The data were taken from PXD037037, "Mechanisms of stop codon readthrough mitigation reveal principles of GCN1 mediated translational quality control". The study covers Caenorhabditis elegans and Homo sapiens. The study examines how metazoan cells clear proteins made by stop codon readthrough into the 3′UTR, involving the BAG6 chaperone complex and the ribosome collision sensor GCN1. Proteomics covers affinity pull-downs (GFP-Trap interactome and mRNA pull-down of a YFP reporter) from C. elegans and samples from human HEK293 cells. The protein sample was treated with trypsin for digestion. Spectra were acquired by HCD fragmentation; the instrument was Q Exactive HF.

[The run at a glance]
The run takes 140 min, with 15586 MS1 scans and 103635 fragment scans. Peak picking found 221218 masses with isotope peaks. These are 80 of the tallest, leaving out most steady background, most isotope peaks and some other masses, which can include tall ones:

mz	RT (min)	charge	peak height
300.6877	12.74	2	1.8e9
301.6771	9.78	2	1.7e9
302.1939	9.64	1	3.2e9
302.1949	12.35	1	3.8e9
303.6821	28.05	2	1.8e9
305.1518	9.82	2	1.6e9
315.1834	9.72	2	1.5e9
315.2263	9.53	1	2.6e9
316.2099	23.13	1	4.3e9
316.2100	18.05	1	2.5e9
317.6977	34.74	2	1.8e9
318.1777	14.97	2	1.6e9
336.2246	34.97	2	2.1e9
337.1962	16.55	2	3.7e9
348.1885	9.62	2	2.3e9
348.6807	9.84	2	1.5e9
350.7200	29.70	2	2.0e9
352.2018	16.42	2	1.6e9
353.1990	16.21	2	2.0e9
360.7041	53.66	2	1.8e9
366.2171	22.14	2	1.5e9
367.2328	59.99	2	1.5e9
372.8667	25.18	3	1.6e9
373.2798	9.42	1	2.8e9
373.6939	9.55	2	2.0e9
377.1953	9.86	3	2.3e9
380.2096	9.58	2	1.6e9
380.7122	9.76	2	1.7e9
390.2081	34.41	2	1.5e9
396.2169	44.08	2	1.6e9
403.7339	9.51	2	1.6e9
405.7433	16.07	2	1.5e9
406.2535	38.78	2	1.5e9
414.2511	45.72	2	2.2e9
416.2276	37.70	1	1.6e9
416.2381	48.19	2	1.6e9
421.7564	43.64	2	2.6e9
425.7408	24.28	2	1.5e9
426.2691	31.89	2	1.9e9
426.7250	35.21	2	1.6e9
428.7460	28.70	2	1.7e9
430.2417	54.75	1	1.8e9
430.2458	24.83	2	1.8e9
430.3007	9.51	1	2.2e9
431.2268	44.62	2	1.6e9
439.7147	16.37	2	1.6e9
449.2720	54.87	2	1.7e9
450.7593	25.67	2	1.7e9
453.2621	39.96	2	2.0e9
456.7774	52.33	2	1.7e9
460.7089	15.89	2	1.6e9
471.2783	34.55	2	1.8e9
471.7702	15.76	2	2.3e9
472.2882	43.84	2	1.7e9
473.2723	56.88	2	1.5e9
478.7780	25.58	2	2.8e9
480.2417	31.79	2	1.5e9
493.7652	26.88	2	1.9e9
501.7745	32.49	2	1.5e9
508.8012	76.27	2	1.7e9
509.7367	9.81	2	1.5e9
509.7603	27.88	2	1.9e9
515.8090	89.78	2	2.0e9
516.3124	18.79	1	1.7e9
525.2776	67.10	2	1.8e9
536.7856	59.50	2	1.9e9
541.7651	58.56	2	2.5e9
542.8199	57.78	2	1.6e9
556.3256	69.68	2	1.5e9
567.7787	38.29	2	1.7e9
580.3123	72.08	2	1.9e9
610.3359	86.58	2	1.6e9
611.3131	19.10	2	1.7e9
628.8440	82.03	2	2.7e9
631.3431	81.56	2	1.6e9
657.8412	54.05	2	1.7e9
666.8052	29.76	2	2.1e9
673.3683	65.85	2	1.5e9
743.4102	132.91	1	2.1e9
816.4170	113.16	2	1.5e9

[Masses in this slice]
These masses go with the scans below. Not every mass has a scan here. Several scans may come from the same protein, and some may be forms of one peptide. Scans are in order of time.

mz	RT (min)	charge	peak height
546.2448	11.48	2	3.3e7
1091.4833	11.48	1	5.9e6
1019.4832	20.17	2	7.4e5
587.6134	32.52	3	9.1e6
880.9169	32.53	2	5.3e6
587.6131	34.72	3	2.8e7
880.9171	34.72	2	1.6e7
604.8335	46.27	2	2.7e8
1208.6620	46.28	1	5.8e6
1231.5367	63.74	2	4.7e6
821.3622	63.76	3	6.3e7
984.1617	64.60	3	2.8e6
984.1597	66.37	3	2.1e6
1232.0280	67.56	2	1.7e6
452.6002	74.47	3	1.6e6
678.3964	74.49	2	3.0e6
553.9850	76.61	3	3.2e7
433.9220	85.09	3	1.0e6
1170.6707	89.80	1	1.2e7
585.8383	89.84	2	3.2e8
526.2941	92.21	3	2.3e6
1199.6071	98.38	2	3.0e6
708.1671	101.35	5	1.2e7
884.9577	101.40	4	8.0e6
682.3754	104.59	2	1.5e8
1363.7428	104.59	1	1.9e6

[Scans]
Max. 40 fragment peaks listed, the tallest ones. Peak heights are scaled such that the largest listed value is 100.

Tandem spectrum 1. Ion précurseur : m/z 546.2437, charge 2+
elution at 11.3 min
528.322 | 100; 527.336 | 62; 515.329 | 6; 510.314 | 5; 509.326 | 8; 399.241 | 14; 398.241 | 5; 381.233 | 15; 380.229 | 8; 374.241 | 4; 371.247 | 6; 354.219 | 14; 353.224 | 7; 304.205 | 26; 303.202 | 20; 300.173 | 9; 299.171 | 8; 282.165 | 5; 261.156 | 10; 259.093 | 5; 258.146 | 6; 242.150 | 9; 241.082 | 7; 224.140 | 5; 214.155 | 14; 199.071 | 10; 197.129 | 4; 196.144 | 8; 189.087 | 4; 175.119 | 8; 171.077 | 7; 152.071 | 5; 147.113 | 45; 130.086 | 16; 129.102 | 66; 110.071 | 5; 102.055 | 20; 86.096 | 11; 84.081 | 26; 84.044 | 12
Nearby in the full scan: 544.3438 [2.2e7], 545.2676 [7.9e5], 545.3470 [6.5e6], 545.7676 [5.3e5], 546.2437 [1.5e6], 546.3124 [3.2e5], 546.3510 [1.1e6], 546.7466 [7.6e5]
Fragment assignments: 147.113 is y1 +K | 261.156 is y2 +N | 374.241 is y3 +L | 129.102 is y1-H2O | 130.086 is y1-NH3 | 199.071 is b2-H2O | 102.055 is a1 | 189.087 is a2 | 84.044 is imm(E-H2O) | 84.081 is imm(K-NH3) | 86.096 is imm(L/I)
Likeliest peptide: ESEEENLNK 90%
Source protein: Double-stranded RNA-binding protein Staufen homolog 1 (STAU1, O95793, Homo sapiens)

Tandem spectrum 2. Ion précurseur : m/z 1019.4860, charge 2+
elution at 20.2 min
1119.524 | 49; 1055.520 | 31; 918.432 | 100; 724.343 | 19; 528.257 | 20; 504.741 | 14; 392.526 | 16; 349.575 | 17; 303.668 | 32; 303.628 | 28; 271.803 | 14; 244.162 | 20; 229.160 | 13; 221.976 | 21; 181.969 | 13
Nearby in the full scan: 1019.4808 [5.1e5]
Fragment assignments: no ion series assigned
Likeliest peptide: unassigned

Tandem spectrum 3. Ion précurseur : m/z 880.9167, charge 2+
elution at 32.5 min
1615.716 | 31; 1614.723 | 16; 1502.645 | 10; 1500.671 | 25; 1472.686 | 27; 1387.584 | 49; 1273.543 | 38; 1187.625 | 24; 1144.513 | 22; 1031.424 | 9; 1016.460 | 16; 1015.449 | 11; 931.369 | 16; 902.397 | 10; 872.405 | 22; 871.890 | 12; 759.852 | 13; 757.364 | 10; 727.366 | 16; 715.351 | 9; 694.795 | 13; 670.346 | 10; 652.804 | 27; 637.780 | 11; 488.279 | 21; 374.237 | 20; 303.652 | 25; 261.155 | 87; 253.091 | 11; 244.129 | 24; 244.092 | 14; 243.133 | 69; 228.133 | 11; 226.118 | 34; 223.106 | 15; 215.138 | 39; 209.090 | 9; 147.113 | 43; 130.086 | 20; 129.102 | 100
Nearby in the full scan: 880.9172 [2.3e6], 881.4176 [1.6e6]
Compared with scan 1, the neutral mass is about 669.35 Da heavier. Recurring here: that scan's y1, y2 and y3.
Fragment assignments: 147.113 is y1 +K | 261.155 is y2 +N | 374.237 is y3 +L | 488.279 is y4 +N | 652.804 is y11(2+) | 759.852 is y13(2+) +VN(deam) | 243.133 is b2 +LE | 670.346 is b6 | 1015.449 is b9 +ESE | 1144.513 is b10 +E | 1273.543 is b11 +E | 1387.584 is b12 +N | 1500.671 is b13 +L | 1614.723 is b14 +N | 129.102 is y1-H2O | 130.086 is y1-NH3 | 244.129 is y2-NH3 | 215.138 is a2 | 1472.686 is a13 | 872.405 is precursor-NH3(2+) | 228.133 is internal-NL | 244.092 is internal-EN
Likeliest peptide: LEVN(deam)GRESEEENLNK 95%
Source protein: Double-stranded RNA-binding protein Staufen homolog 1 (STAU1, O95793, Homo sapiens)

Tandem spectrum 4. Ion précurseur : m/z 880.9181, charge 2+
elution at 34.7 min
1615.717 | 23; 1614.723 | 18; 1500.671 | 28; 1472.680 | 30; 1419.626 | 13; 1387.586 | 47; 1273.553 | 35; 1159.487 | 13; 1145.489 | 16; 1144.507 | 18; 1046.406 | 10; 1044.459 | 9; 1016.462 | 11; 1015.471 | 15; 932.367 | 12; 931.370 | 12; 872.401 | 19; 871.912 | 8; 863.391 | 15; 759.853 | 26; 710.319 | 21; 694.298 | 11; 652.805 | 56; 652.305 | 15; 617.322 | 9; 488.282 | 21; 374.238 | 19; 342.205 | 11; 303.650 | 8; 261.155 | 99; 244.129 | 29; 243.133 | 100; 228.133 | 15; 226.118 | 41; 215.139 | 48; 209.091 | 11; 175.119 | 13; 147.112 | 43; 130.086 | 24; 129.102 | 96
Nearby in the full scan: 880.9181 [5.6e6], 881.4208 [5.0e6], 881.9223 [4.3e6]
Same precursor as scan 3, but 2 min later. The peaks in common include that scan's b13, b14, y1, y2, y3, y4, y11(2+) and y13(2+).
Fragment assignments: 147.112 is y1 +K | 261.155 is y2 +N | 374.238 is y3 +L | 488.282 is y4 +N | 617.322 is y5 +E | 652.805 is y11(2+) | 1419.626 is y12 +N(deam) | 710.319 is y12(2+) | 759.853 is y13(2+) +V | 243.133 is b2 +LE | 342.205 is b3 +V | 1015.471 is b9 | 1144.507 is b10 +E | 1273.553 is b11 +E | 1387.586 is b12 +N | 694.298 is b12(2+) | 1500.671 is b13 +L | 1614.723 is b14 +N | 129.102 is y1-H2O | 130.086 is y1-NH3 | 244.129 is y2-NH3 | 215.139 is a2 | 1472.680 is a13 | 871.912 is precursor-H2O(2+) | 872.401 is precursor-NH3(2+) | 228.133 is internal-NL | 1615.717 is b14 M+1
Likeliest peptide: LEVN(deam)GRESEEENLNK 90%
Source protein: Double-stranded RNA-binding protein Staufen homolog 1 (STAU1, O95793, Homo sapiens)

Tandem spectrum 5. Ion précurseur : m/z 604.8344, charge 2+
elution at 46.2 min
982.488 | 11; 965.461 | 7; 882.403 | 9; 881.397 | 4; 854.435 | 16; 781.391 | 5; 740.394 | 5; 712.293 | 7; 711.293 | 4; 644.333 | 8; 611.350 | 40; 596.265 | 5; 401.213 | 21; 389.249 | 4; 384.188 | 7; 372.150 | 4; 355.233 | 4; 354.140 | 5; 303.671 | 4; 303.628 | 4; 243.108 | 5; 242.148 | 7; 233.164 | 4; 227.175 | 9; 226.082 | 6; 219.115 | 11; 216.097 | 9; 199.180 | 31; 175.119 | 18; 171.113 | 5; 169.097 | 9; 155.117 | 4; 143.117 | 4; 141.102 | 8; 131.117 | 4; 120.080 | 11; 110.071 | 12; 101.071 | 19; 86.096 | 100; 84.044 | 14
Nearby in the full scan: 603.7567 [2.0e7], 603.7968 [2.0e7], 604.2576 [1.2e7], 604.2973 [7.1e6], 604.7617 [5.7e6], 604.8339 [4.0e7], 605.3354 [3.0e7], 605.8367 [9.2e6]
Fragment assignments: 175.119 is y1 +R | 401.213 is y3 +PE | 611.350 is y5 +PL | 740.394 is y6 +E | 854.435 is y7 +N | 982.488 is y8 +Q | 227.175 is b2 +IL | 355.233 is b3 +Q | 384.188 is y3-NH3 | 965.461 is y8-NH3 | 199.180 is a2 | 242.148 is internal-LQ | 243.108 is internal-QN | 354.140 is internal-QNE-H2O | 372.150 is internal-QNE | 84.044 is imm(E-H2O) | 86.096 is imm(L/I) | 101.071 is imm(Q)
Likeliest peptide: ILQNEPLPER 99%
Source protein: Double-stranded RNA-binding protein Staufen homolog 1 (STAU1, O95793, Homo sapiens)

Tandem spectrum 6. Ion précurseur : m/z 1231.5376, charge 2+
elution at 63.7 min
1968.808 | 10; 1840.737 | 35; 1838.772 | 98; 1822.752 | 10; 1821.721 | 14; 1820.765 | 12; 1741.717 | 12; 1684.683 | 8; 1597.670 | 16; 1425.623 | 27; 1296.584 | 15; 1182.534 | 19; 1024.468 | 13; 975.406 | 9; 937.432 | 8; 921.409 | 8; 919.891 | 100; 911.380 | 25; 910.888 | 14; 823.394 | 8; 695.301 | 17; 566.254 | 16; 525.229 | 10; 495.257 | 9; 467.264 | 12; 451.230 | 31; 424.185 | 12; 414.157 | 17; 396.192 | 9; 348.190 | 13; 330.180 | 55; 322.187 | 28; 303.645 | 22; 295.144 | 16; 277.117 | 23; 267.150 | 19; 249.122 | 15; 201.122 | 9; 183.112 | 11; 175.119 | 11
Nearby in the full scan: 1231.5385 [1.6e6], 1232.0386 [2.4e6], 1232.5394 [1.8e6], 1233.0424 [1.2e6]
Fragment assignments: 175.119 is y1 +R | 322.187 is y2 +F | 451.230 is y3 +E | 566.254 is y4 +D | 695.301 is y5 +E | 823.394 is y6 +K | 937.432 is y7 +N | 1024.468 is y8 +S | 1182.534 is y10 +GT | 1296.584 is y11 +N | 1425.623 is y12 +E | 1597.670 is y14 +GD | 1684.683 is y15 +S | 1741.717 is y16 +G | 1838.772 is y17 +P | 919.891 is y17(2+) | 201.122 is b2 +VT | 348.190 is b3 +F | 495.257 is b4 +F | 1820.765 is y17-H2O | 910.888 is y17-H2O(2+) | 911.380 is y17-NH3(2+) | 975.406 is y18-H2O(2+) | 183.112 is b2-H2O | 330.180 is b3-H2O | 467.264 is a4 | 249.122 is internal-TF | 267.150 is internal-FF-CO | 277.117 is internal-FE | 295.144 is internal-FF | 396.192 is internal-TFF | 424.185 is internal-FFE
Likeliest peptide: VTFFEPGSGDENGTSNKEDEFR 99%
Source protein: Double-stranded RNA-binding protein Staufen homolog 1 (STAU1, O95793, Homo sapiens)

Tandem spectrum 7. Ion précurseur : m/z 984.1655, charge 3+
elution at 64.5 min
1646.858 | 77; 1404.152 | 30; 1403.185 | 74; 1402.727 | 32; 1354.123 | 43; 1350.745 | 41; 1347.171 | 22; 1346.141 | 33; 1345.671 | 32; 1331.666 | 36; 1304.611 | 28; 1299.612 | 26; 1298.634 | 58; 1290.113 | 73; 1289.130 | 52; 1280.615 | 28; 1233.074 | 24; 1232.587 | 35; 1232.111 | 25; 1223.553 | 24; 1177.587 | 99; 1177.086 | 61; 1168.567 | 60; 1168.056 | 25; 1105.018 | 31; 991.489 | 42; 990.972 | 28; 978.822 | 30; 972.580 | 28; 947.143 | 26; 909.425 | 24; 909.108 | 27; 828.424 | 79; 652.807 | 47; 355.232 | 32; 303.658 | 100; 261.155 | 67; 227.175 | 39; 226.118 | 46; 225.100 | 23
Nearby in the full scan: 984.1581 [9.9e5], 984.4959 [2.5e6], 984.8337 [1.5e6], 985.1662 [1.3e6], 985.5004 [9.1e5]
Relative to scan 4, this peptide measures about 1189.65 Da heavier. Shared peaks include scan 4's y2 and y11(2+). Moved by the same mass, divided by the ion's charge: that scan's b12(2+) to 1289.130 (b22(2+) here).
Fragment assignments: 261.155 is y2 +NK | 1304.611 is y11 | 652.807 is y11(2+) | 1177.086 is y20(2+) | 1298.634 is y22(2+) +NE | 227.175 is b2 +IL | 355.232 is b3 +Q | 1646.858 is b14 | 1232.111 is b21(2+) | 1289.130 is b22(2+) +N | 1345.671 is b23(2+) +L | 1168.567 is y20-NH3(2+) | 1232.587 is y21-H2O(2+) | 1233.074 is y21-NH3(2+) | 1290.113 is y22-NH3(2+) | 1354.123 is y23-NH3(2+) | 1280.615 is b22-NH3(2+) | 1177.587 is y20(2+) M+1
Likeliest peptide: ILQNEPLPERLEVN(deam)GRESEEENLNK 90%
Source protein: Double-stranded RNA-binding protein Staufen homolog 1 (STAU1, O95793, Homo sapiens)

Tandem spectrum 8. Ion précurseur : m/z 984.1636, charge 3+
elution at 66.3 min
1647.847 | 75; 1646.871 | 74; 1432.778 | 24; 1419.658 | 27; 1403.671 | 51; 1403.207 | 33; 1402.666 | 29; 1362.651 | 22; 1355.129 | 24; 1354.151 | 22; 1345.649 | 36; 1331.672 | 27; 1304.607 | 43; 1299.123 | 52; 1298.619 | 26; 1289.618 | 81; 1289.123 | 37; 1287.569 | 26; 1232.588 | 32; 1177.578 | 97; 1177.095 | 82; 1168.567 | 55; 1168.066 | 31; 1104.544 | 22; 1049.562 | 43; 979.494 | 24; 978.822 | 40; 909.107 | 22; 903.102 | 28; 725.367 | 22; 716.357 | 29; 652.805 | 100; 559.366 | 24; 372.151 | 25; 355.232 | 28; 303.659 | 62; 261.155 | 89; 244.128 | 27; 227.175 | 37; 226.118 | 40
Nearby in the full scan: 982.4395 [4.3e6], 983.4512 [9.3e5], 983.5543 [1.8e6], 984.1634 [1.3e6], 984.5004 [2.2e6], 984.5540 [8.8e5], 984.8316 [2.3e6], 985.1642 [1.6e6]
Same precursor as scan 7, but 2 min later. Recurring here: scan 7's b14, b22(2+), b23(2+), y2, y11, y11(2+), y20(2+) and y22(2+).
Fragment assignments: 261.155 is y2 +NK | 1304.607 is y11 | 652.805 is y11(2+) | 1177.095 is y20(2+) | 1298.619 is y22(2+) +NE | 1362.651 is y23(2+) +Q | 227.175 is b2 +IL | 355.232 is b3 +Q | 1432.778 is b12 | 1646.871 is b14 +VN(deam) | 1289.123 is b22(2+) | 1345.649 is b23(2+) +L | 244.128 is y2-NH3 | 1287.569 is y11-NH3 | 1168.066 is y20-H2O(2+) | 1168.567 is y20-NH3(2+) | 1232.588 is y21-H2O(2+) | 1289.618 is y22-H2O(2+) | 1354.151 is y23-NH3(2+) | 372.151 is internal-QNE | 1299.123 is y22(2+) M+1
Likeliest peptide: ILQNEPLPERLEVN(deam)GRESEEENLNK 90%
Source protein: Double-stranded RNA-binding protein Staufen homolog 1 (STAU1, O95793, Homo sapiens)

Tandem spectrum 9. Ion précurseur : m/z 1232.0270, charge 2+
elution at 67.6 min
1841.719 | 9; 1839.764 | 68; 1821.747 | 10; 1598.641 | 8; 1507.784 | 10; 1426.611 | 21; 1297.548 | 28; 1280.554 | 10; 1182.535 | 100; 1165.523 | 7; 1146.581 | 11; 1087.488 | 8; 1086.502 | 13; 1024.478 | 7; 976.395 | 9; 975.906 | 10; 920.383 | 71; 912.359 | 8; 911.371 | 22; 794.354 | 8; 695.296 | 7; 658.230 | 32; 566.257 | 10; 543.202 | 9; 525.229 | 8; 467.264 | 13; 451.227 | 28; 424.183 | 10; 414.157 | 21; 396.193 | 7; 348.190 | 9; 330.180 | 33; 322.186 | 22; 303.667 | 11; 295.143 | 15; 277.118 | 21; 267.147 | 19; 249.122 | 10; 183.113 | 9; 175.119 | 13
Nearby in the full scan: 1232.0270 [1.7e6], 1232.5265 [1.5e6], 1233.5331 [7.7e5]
Compared with scan 6, the neutral mass is about 0.98 Da heavier. The peaks in common include that scan's b3, y1, y2, y3, y4, y5, y8 and y10. Moved by the same mass, divided by the ion's charge: scan 6's y11 to 1297.548, y12 to 1426.611, y14 to 1598.641, y17 to 1839.764, y17(2+) to 920.383.
Fragment assignments: 175.119 is y1 +R | 322.186 is y2 +F | 451.227 is y3 +E | 566.257 is y4 +D | 695.296 is y5 +E | 1024.478 is y8 +SNK | 1182.535 is y10 +GT | 1297.548 is y11 +N(deam) | 1426.611 is y12 +E | 1598.641 is y14 +GD | 1839.764 is y17 +PGS | 920.383 is y17(2+) | 348.190 is b3 +VTF | 1165.523 is y10-NH3 | 1280.554 is y11-NH3 | 1821.747 is y17-H2O | 911.371 is y17-H2O(2+) | 975.906 is y18-H2O(2+) | 976.395 is y18-NH3(2+) | 183.113 is b2-H2O | 330.180 is b3-H2O | 249.122 is internal-TF | 267.147 is internal-FF-CO | 277.118 is internal-FE | 295.143 is internal-FF | 396.193 is internal-TFF | 424.183 is internal-FFE | 525.229 is internal-TFFE | 543.202 is internal-PGSGDE
Likeliest peptide: VTFFEPGSGDEN(deam)GTSNKEDEFR 99%
Source protein: Double-stranded RNA-binding protein Staufen homolog 1 (STAU1, O95793, Homo sapiens)

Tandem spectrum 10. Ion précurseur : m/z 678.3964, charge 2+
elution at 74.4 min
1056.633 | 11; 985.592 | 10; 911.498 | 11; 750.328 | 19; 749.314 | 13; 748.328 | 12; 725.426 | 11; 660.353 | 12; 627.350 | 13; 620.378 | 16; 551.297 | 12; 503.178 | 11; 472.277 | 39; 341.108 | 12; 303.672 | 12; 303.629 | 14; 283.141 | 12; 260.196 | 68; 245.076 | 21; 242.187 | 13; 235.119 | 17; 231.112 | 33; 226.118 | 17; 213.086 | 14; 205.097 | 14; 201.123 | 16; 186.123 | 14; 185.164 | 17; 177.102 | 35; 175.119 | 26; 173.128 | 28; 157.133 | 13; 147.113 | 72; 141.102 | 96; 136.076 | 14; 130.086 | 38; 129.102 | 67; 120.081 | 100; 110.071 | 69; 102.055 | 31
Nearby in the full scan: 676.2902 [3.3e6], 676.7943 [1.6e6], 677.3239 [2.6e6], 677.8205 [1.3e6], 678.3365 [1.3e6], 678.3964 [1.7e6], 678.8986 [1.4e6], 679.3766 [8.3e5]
Fragment assignments: 147.113 is y1 +K | 260.196 is y2 +L | 985.592 is y9 | 1056.633 is y10 +A | 725.426 is b7 | 129.102 is y1-H2O | 130.086 is y1-NH3 | 242.187 is y2-H2O | 283.141 is b2-NH3 | 102.055 is imm(E)
Likeliest peptide: K(cam)NAAIAVLEELK 90%
Source protein: Double-stranded RNA-binding protein Staufen homolog 1 (STAU1, O95793, Homo sapiens)

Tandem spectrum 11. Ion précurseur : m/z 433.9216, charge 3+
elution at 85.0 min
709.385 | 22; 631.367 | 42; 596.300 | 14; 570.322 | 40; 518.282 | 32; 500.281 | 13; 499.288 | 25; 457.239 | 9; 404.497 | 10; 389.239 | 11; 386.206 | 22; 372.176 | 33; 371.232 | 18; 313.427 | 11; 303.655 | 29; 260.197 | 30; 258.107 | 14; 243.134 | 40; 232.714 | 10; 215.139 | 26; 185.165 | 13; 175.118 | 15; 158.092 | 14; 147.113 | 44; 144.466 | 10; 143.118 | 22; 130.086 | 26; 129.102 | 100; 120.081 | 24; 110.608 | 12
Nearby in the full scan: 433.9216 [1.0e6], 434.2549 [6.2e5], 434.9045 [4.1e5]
Fragment assignments: 147.113 is y1 +K | 260.197 is y2 +L | 389.239 is y3 +E | 518.282 is y4 +E | 631.367 is y5 +L | 386.206 is b4 | 499.288 is b5 +I | 570.322 is b6 +A | 129.102 is y1-H2O | 130.086 is y1-NH3 | 371.232 is y3-H2O | 215.139 is internal-LE-CO | 243.134 is internal-LE | 258.107 is internal-N(deam)AA | 372.176 is internal-LEE
Likeliest peptide: KN(deam)AAIAVLEELK 95%
Source protein: Double-stranded RNA-binding protein Staufen homolog 1 (STAU1, O95793, Homo sapiens)

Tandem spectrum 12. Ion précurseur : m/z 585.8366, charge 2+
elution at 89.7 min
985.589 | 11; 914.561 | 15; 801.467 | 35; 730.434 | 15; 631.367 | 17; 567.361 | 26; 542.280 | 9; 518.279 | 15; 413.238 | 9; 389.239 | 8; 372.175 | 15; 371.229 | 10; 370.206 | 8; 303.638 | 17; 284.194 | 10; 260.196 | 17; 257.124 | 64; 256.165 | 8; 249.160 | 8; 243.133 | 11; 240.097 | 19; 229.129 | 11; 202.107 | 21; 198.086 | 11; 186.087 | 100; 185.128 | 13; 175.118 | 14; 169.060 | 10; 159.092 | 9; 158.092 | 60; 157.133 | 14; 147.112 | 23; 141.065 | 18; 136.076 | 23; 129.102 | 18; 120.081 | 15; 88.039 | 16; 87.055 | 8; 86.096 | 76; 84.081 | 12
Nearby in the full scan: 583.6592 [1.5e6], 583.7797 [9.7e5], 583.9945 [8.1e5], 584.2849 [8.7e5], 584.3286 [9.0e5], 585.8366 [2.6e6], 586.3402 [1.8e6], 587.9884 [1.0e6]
Compared with scan 10, this peptide measures about 185.12 Da lighter. Recurring here: that scan's y1, y2 and y9.
Fragment assignments: 147.112 is y1 +K | 260.196 is y2 +L | 389.239 is y3 +E | 518.279 is y4 +E | 631.367 is y5 +L | 730.434 is y6 +V | 801.467 is y7 +A | 914.561 is y8 +I | 985.589 is y9 +A | 186.087 is b2 +NA | 257.124 is b3 +A | 370.206 is b4 +I | 129.102 is y1-H2O | 371.229 is y3-H2O | 169.060 is b2-NH3 | 240.097 is b3-NH3 | 87.055 is a1 | 158.092 is a2 | 229.129 is a3 | 157.133 is internal-AI-CO | 185.128 is internal-AI | 243.133 is internal-LE | 256.165 is internal-AAI | 284.194 is internal-IAV | 372.175 is internal-LEE | 413.238 is internal-AVLE | 84.081 is imm(K-NH3) | 86.096 is imm(L/I)
Likeliest peptide: NAAIAVLEELK 99%
Source protein: Double-stranded RNA-binding protein Staufen homolog 1 (STAU1, O95793, Homo sapiens)

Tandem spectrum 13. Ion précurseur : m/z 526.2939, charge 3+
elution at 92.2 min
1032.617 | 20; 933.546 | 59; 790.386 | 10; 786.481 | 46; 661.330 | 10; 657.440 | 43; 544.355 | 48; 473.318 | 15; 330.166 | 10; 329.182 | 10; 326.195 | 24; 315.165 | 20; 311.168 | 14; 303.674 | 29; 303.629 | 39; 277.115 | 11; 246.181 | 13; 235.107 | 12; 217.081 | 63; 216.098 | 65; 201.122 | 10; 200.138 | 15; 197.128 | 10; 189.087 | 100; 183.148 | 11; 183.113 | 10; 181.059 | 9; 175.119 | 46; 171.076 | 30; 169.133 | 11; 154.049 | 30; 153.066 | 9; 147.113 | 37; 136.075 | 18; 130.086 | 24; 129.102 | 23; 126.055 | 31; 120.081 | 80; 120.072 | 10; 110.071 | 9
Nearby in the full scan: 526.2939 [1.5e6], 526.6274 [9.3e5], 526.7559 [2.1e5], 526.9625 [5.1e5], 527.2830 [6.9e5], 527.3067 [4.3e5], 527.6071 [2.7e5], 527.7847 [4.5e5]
Fragment assignments: 175.119 is y1 +R | 473.318 is y3 +LK(cam) | 544.355 is y4 +A | 657.440 is y5 +I | 786.481 is y6 +E | 933.546 is y7 +F | 1032.617 is y8 +V | 217.081 is b2 +SE | 330.166 is b3 +I | 189.087 is a2 | 183.113 is internal-IS-H2O | 201.122 is internal-IS | 216.098 is internal-SQ | 315.165 is internal-SQV | 329.182 is internal-ISQ | 120.081 is imm(F)
Likeliest peptide: SEISQVFEIALK(cam)R 75%
Source protein: Double-stranded RNA-binding protein Staufen homolog 1 (STAU1, O95793, Homo sapiens), if the peptide is right

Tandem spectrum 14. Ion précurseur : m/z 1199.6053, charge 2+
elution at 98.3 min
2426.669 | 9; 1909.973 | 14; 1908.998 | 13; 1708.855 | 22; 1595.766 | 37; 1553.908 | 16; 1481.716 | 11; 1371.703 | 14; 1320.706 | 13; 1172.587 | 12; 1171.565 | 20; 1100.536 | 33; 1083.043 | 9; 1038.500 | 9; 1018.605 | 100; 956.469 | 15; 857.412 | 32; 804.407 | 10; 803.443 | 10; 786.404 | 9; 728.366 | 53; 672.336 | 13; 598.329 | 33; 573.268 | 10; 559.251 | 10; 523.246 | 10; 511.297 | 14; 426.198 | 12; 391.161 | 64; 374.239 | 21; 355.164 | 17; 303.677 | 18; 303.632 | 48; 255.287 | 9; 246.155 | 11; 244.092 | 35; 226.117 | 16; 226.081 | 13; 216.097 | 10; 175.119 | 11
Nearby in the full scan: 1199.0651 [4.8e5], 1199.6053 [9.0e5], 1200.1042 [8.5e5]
Fragment assignments: 374.239 is y4 | 511.297 is y5 +H | 598.329 is y6 +S | 1018.605 is y10 | 1320.706 is y13 +SSQ | 1595.766 is y15 +N(deam)C(cam) | 1708.855 is y16 +I | 1908.998 is y18 +SL | 244.092 is b2 +NE | 391.161 is b3 +F | 226.081 is b2-H2O | 559.251 is b5-H2O | 672.336 is b6-H2O | 786.404 is b7-NH3 | 216.097 is a2 | 226.117 is internal-QP
Likeliest peptide: NEFVSLIN(deam)C(cam)SSQPPLISHGIGK 50% / NEFVSLINC(cam)SSQ(deam)PPLISHGIGK 35%
Too few site-determining ions to place the modification firmly.
Source protein: Double-stranded RNA-binding protein Staufen homolog 1 (STAU1, O95793, Homo sapiens)

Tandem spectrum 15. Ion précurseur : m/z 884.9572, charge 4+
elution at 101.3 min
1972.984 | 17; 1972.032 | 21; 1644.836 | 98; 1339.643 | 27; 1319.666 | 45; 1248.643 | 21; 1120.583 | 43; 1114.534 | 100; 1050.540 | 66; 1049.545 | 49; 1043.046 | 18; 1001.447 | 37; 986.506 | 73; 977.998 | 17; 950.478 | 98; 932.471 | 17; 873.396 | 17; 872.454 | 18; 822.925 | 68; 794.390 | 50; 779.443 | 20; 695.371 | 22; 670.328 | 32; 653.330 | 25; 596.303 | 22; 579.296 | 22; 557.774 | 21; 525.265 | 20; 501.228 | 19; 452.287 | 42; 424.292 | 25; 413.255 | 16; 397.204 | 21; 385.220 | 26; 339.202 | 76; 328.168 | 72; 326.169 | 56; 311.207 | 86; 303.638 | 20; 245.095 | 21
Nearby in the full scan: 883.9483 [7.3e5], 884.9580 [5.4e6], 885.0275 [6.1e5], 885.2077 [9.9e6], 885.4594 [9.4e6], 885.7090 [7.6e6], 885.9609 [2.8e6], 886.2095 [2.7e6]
Fragment assignments: 385.220 is y3 +HTK | 579.296 is y5 +GH | 794.390 is y7 +SQ | 950.478 is y9 +GV | 1049.545 is y10 +V | 1120.583 is y11 +A | 1248.643 is y12 +Q | 1319.666 is y13 +A | 1644.836 is y16 +PEV | 822.925 is y16(2+) | 872.454 is y17(2+) +V | 986.506 is y19(2+) +PM | 1043.046 is y20(2+) +L | 245.095 is b2 +M(ox)P | 873.396 is b7 | 1001.447 is b8 +Q | 501.228 is b8(2+) | 1114.534 is b9 +L | 557.774 is b9(2+) | 1339.643 is b12 +PAG | 670.328 is b12(2+) | 932.471 is y9-H2O | 977.998 is y19-NH3(2+) | 1050.540 is b9-CH4SO | 1972.984 is b18-NH3 | 326.169 is internal-VPE | 328.168 is internal-PMV | 339.202 is internal-QLP | 397.204 is internal-PEVA | 452.287 is internal-PAGIL | 525.265 is internal-PEVAQ | 596.303 is internal-PEVAQA | 653.330 is internal-PMVPEV
Likeliest peptide: M(ox)PYLSHQQLPAGILPMVPEVAQAVGVSQGHHTK 99%
Source protein: Double-stranded RNA-binding protein Staufen homolog 1 (STAU1, O95793, Homo sapiens)

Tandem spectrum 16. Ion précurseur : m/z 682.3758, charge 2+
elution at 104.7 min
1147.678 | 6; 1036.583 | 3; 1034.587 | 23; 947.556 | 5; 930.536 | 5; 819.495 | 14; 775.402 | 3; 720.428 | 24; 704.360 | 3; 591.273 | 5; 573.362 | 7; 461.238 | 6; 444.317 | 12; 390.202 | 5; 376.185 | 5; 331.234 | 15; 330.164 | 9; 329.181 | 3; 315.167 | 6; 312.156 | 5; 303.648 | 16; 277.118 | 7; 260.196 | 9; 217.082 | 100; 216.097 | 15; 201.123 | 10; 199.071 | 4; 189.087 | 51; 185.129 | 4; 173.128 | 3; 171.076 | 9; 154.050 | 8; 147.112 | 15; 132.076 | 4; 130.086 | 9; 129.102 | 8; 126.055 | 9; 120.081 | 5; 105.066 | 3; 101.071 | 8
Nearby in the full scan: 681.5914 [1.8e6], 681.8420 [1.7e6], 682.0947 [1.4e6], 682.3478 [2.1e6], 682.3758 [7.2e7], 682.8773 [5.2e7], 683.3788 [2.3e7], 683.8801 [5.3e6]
Fragment assignments: 147.112 is y1 +K | 260.196 is y2 +L | 331.234 is y3 +A | 444.317 is y4 +I | 573.362 is y5 +E | 720.428 is y6 +F | 819.495 is y7 +V | 947.556 is y8 +Q | 1034.587 is y9 +S | 1147.678 is y10 +I | 217.082 is b2 +SE | 330.164 is b3 +I | 129.102 is y1-H2O | 130.086 is y1-NH3 | 930.536 is y8-NH3 | 199.071 is b2-H2O | 312.156 is b3-H2O | 189.087 is a2 | 173.128 is internal-IS-CO | 185.129 is internal-IA | 201.123 is internal-IS | 216.097 is internal-SQ | 277.118 is internal-FE | 315.167 is internal-SQV | 329.181 is internal-ISQ | 376.185 is internal-VFE | 390.202 is internal-FEI | 461.238 is internal-FEIA | 101.071 is imm(Q) | 120.081 is imm(F)
Likeliest peptide: SEISQVFEIALK 99%
Source protein: Double-stranded RNA-binding protein Staufen homolog 1 (STAU1, O95793, Homo sapiens)

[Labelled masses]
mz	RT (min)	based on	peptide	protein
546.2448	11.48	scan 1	ESEEENLNK	STAU1
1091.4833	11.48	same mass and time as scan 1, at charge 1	ESEEENLNK	STAU1
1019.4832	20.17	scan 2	unknown	-
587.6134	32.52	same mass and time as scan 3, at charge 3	LEVN(deam)GRESEEENLNK	STAU1
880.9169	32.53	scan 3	LEVN(deam)GRESEEENLNK	STAU1
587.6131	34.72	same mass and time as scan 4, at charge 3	LEVN(deam)GRESEEENLNK	STAU1
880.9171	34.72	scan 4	LEVN(deam)GRESEEENLNK	STAU1
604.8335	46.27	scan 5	ILQNEPLPER	STAU1
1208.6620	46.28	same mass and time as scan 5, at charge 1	ILQNEPLPER	STAU1
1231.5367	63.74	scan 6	VTFFEPGSGDENGTSNKEDEFR	STAU1
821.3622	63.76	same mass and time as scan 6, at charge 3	VTFFEPGSGDENGTSNKEDEFR	STAU1
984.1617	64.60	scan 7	ILQNEPLPERLEVN(deam)GRESEEENLNK	STAU1
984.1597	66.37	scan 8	ILQNEPLPERLEVN(deam)GRESEEENLNK	STAU1
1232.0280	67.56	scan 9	VTFFEPGSGDEN(deam)GTSNKEDEFR	STAU1
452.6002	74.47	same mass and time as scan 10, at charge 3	K(cam)NAAIAVLEELK	STAU1
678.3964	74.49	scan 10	K(cam)NAAIAVLEELK	STAU1
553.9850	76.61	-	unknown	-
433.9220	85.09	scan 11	KN(deam)AAIAVLEELK	STAU1
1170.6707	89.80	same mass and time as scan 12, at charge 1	NAAIAVLEELK	STAU1
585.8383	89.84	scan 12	NAAIAVLEELK	STAU1
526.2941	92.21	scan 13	SEISQVFEIALK(cam)R (uncertain)	STAU1, if the peptide is right
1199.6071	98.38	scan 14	NEFVSLIN(deam)C(cam)SSQPPLISHGIGK (site uncertain)	STAU1
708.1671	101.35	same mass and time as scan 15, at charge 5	M(ox)PYLSHQQLPAGILPMVPEVAQAVGVSQGHHTK	STAU1
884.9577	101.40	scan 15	M(ox)PYLSHQQLPAGILPMVPEVAQAVGVSQGHHTK	STAU1
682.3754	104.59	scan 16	SEISQVFEIALK	STAU1
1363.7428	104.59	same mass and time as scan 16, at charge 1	SEISQVFEIALK	STAU1

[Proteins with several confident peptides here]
- Scans 1, 3, 4, 5, 6, 7, 8, 9, 10, 11, 12, 14, 15 and 16: 10 peptides of Double-stranded RNA-binding protein Staufen homolog 1 (STAU1, O95793, Homo sapiens). These scans cover residues 159-195, 239-250, 383-437 and 515-536 of its 577 residues. Scan 13 may belong here too.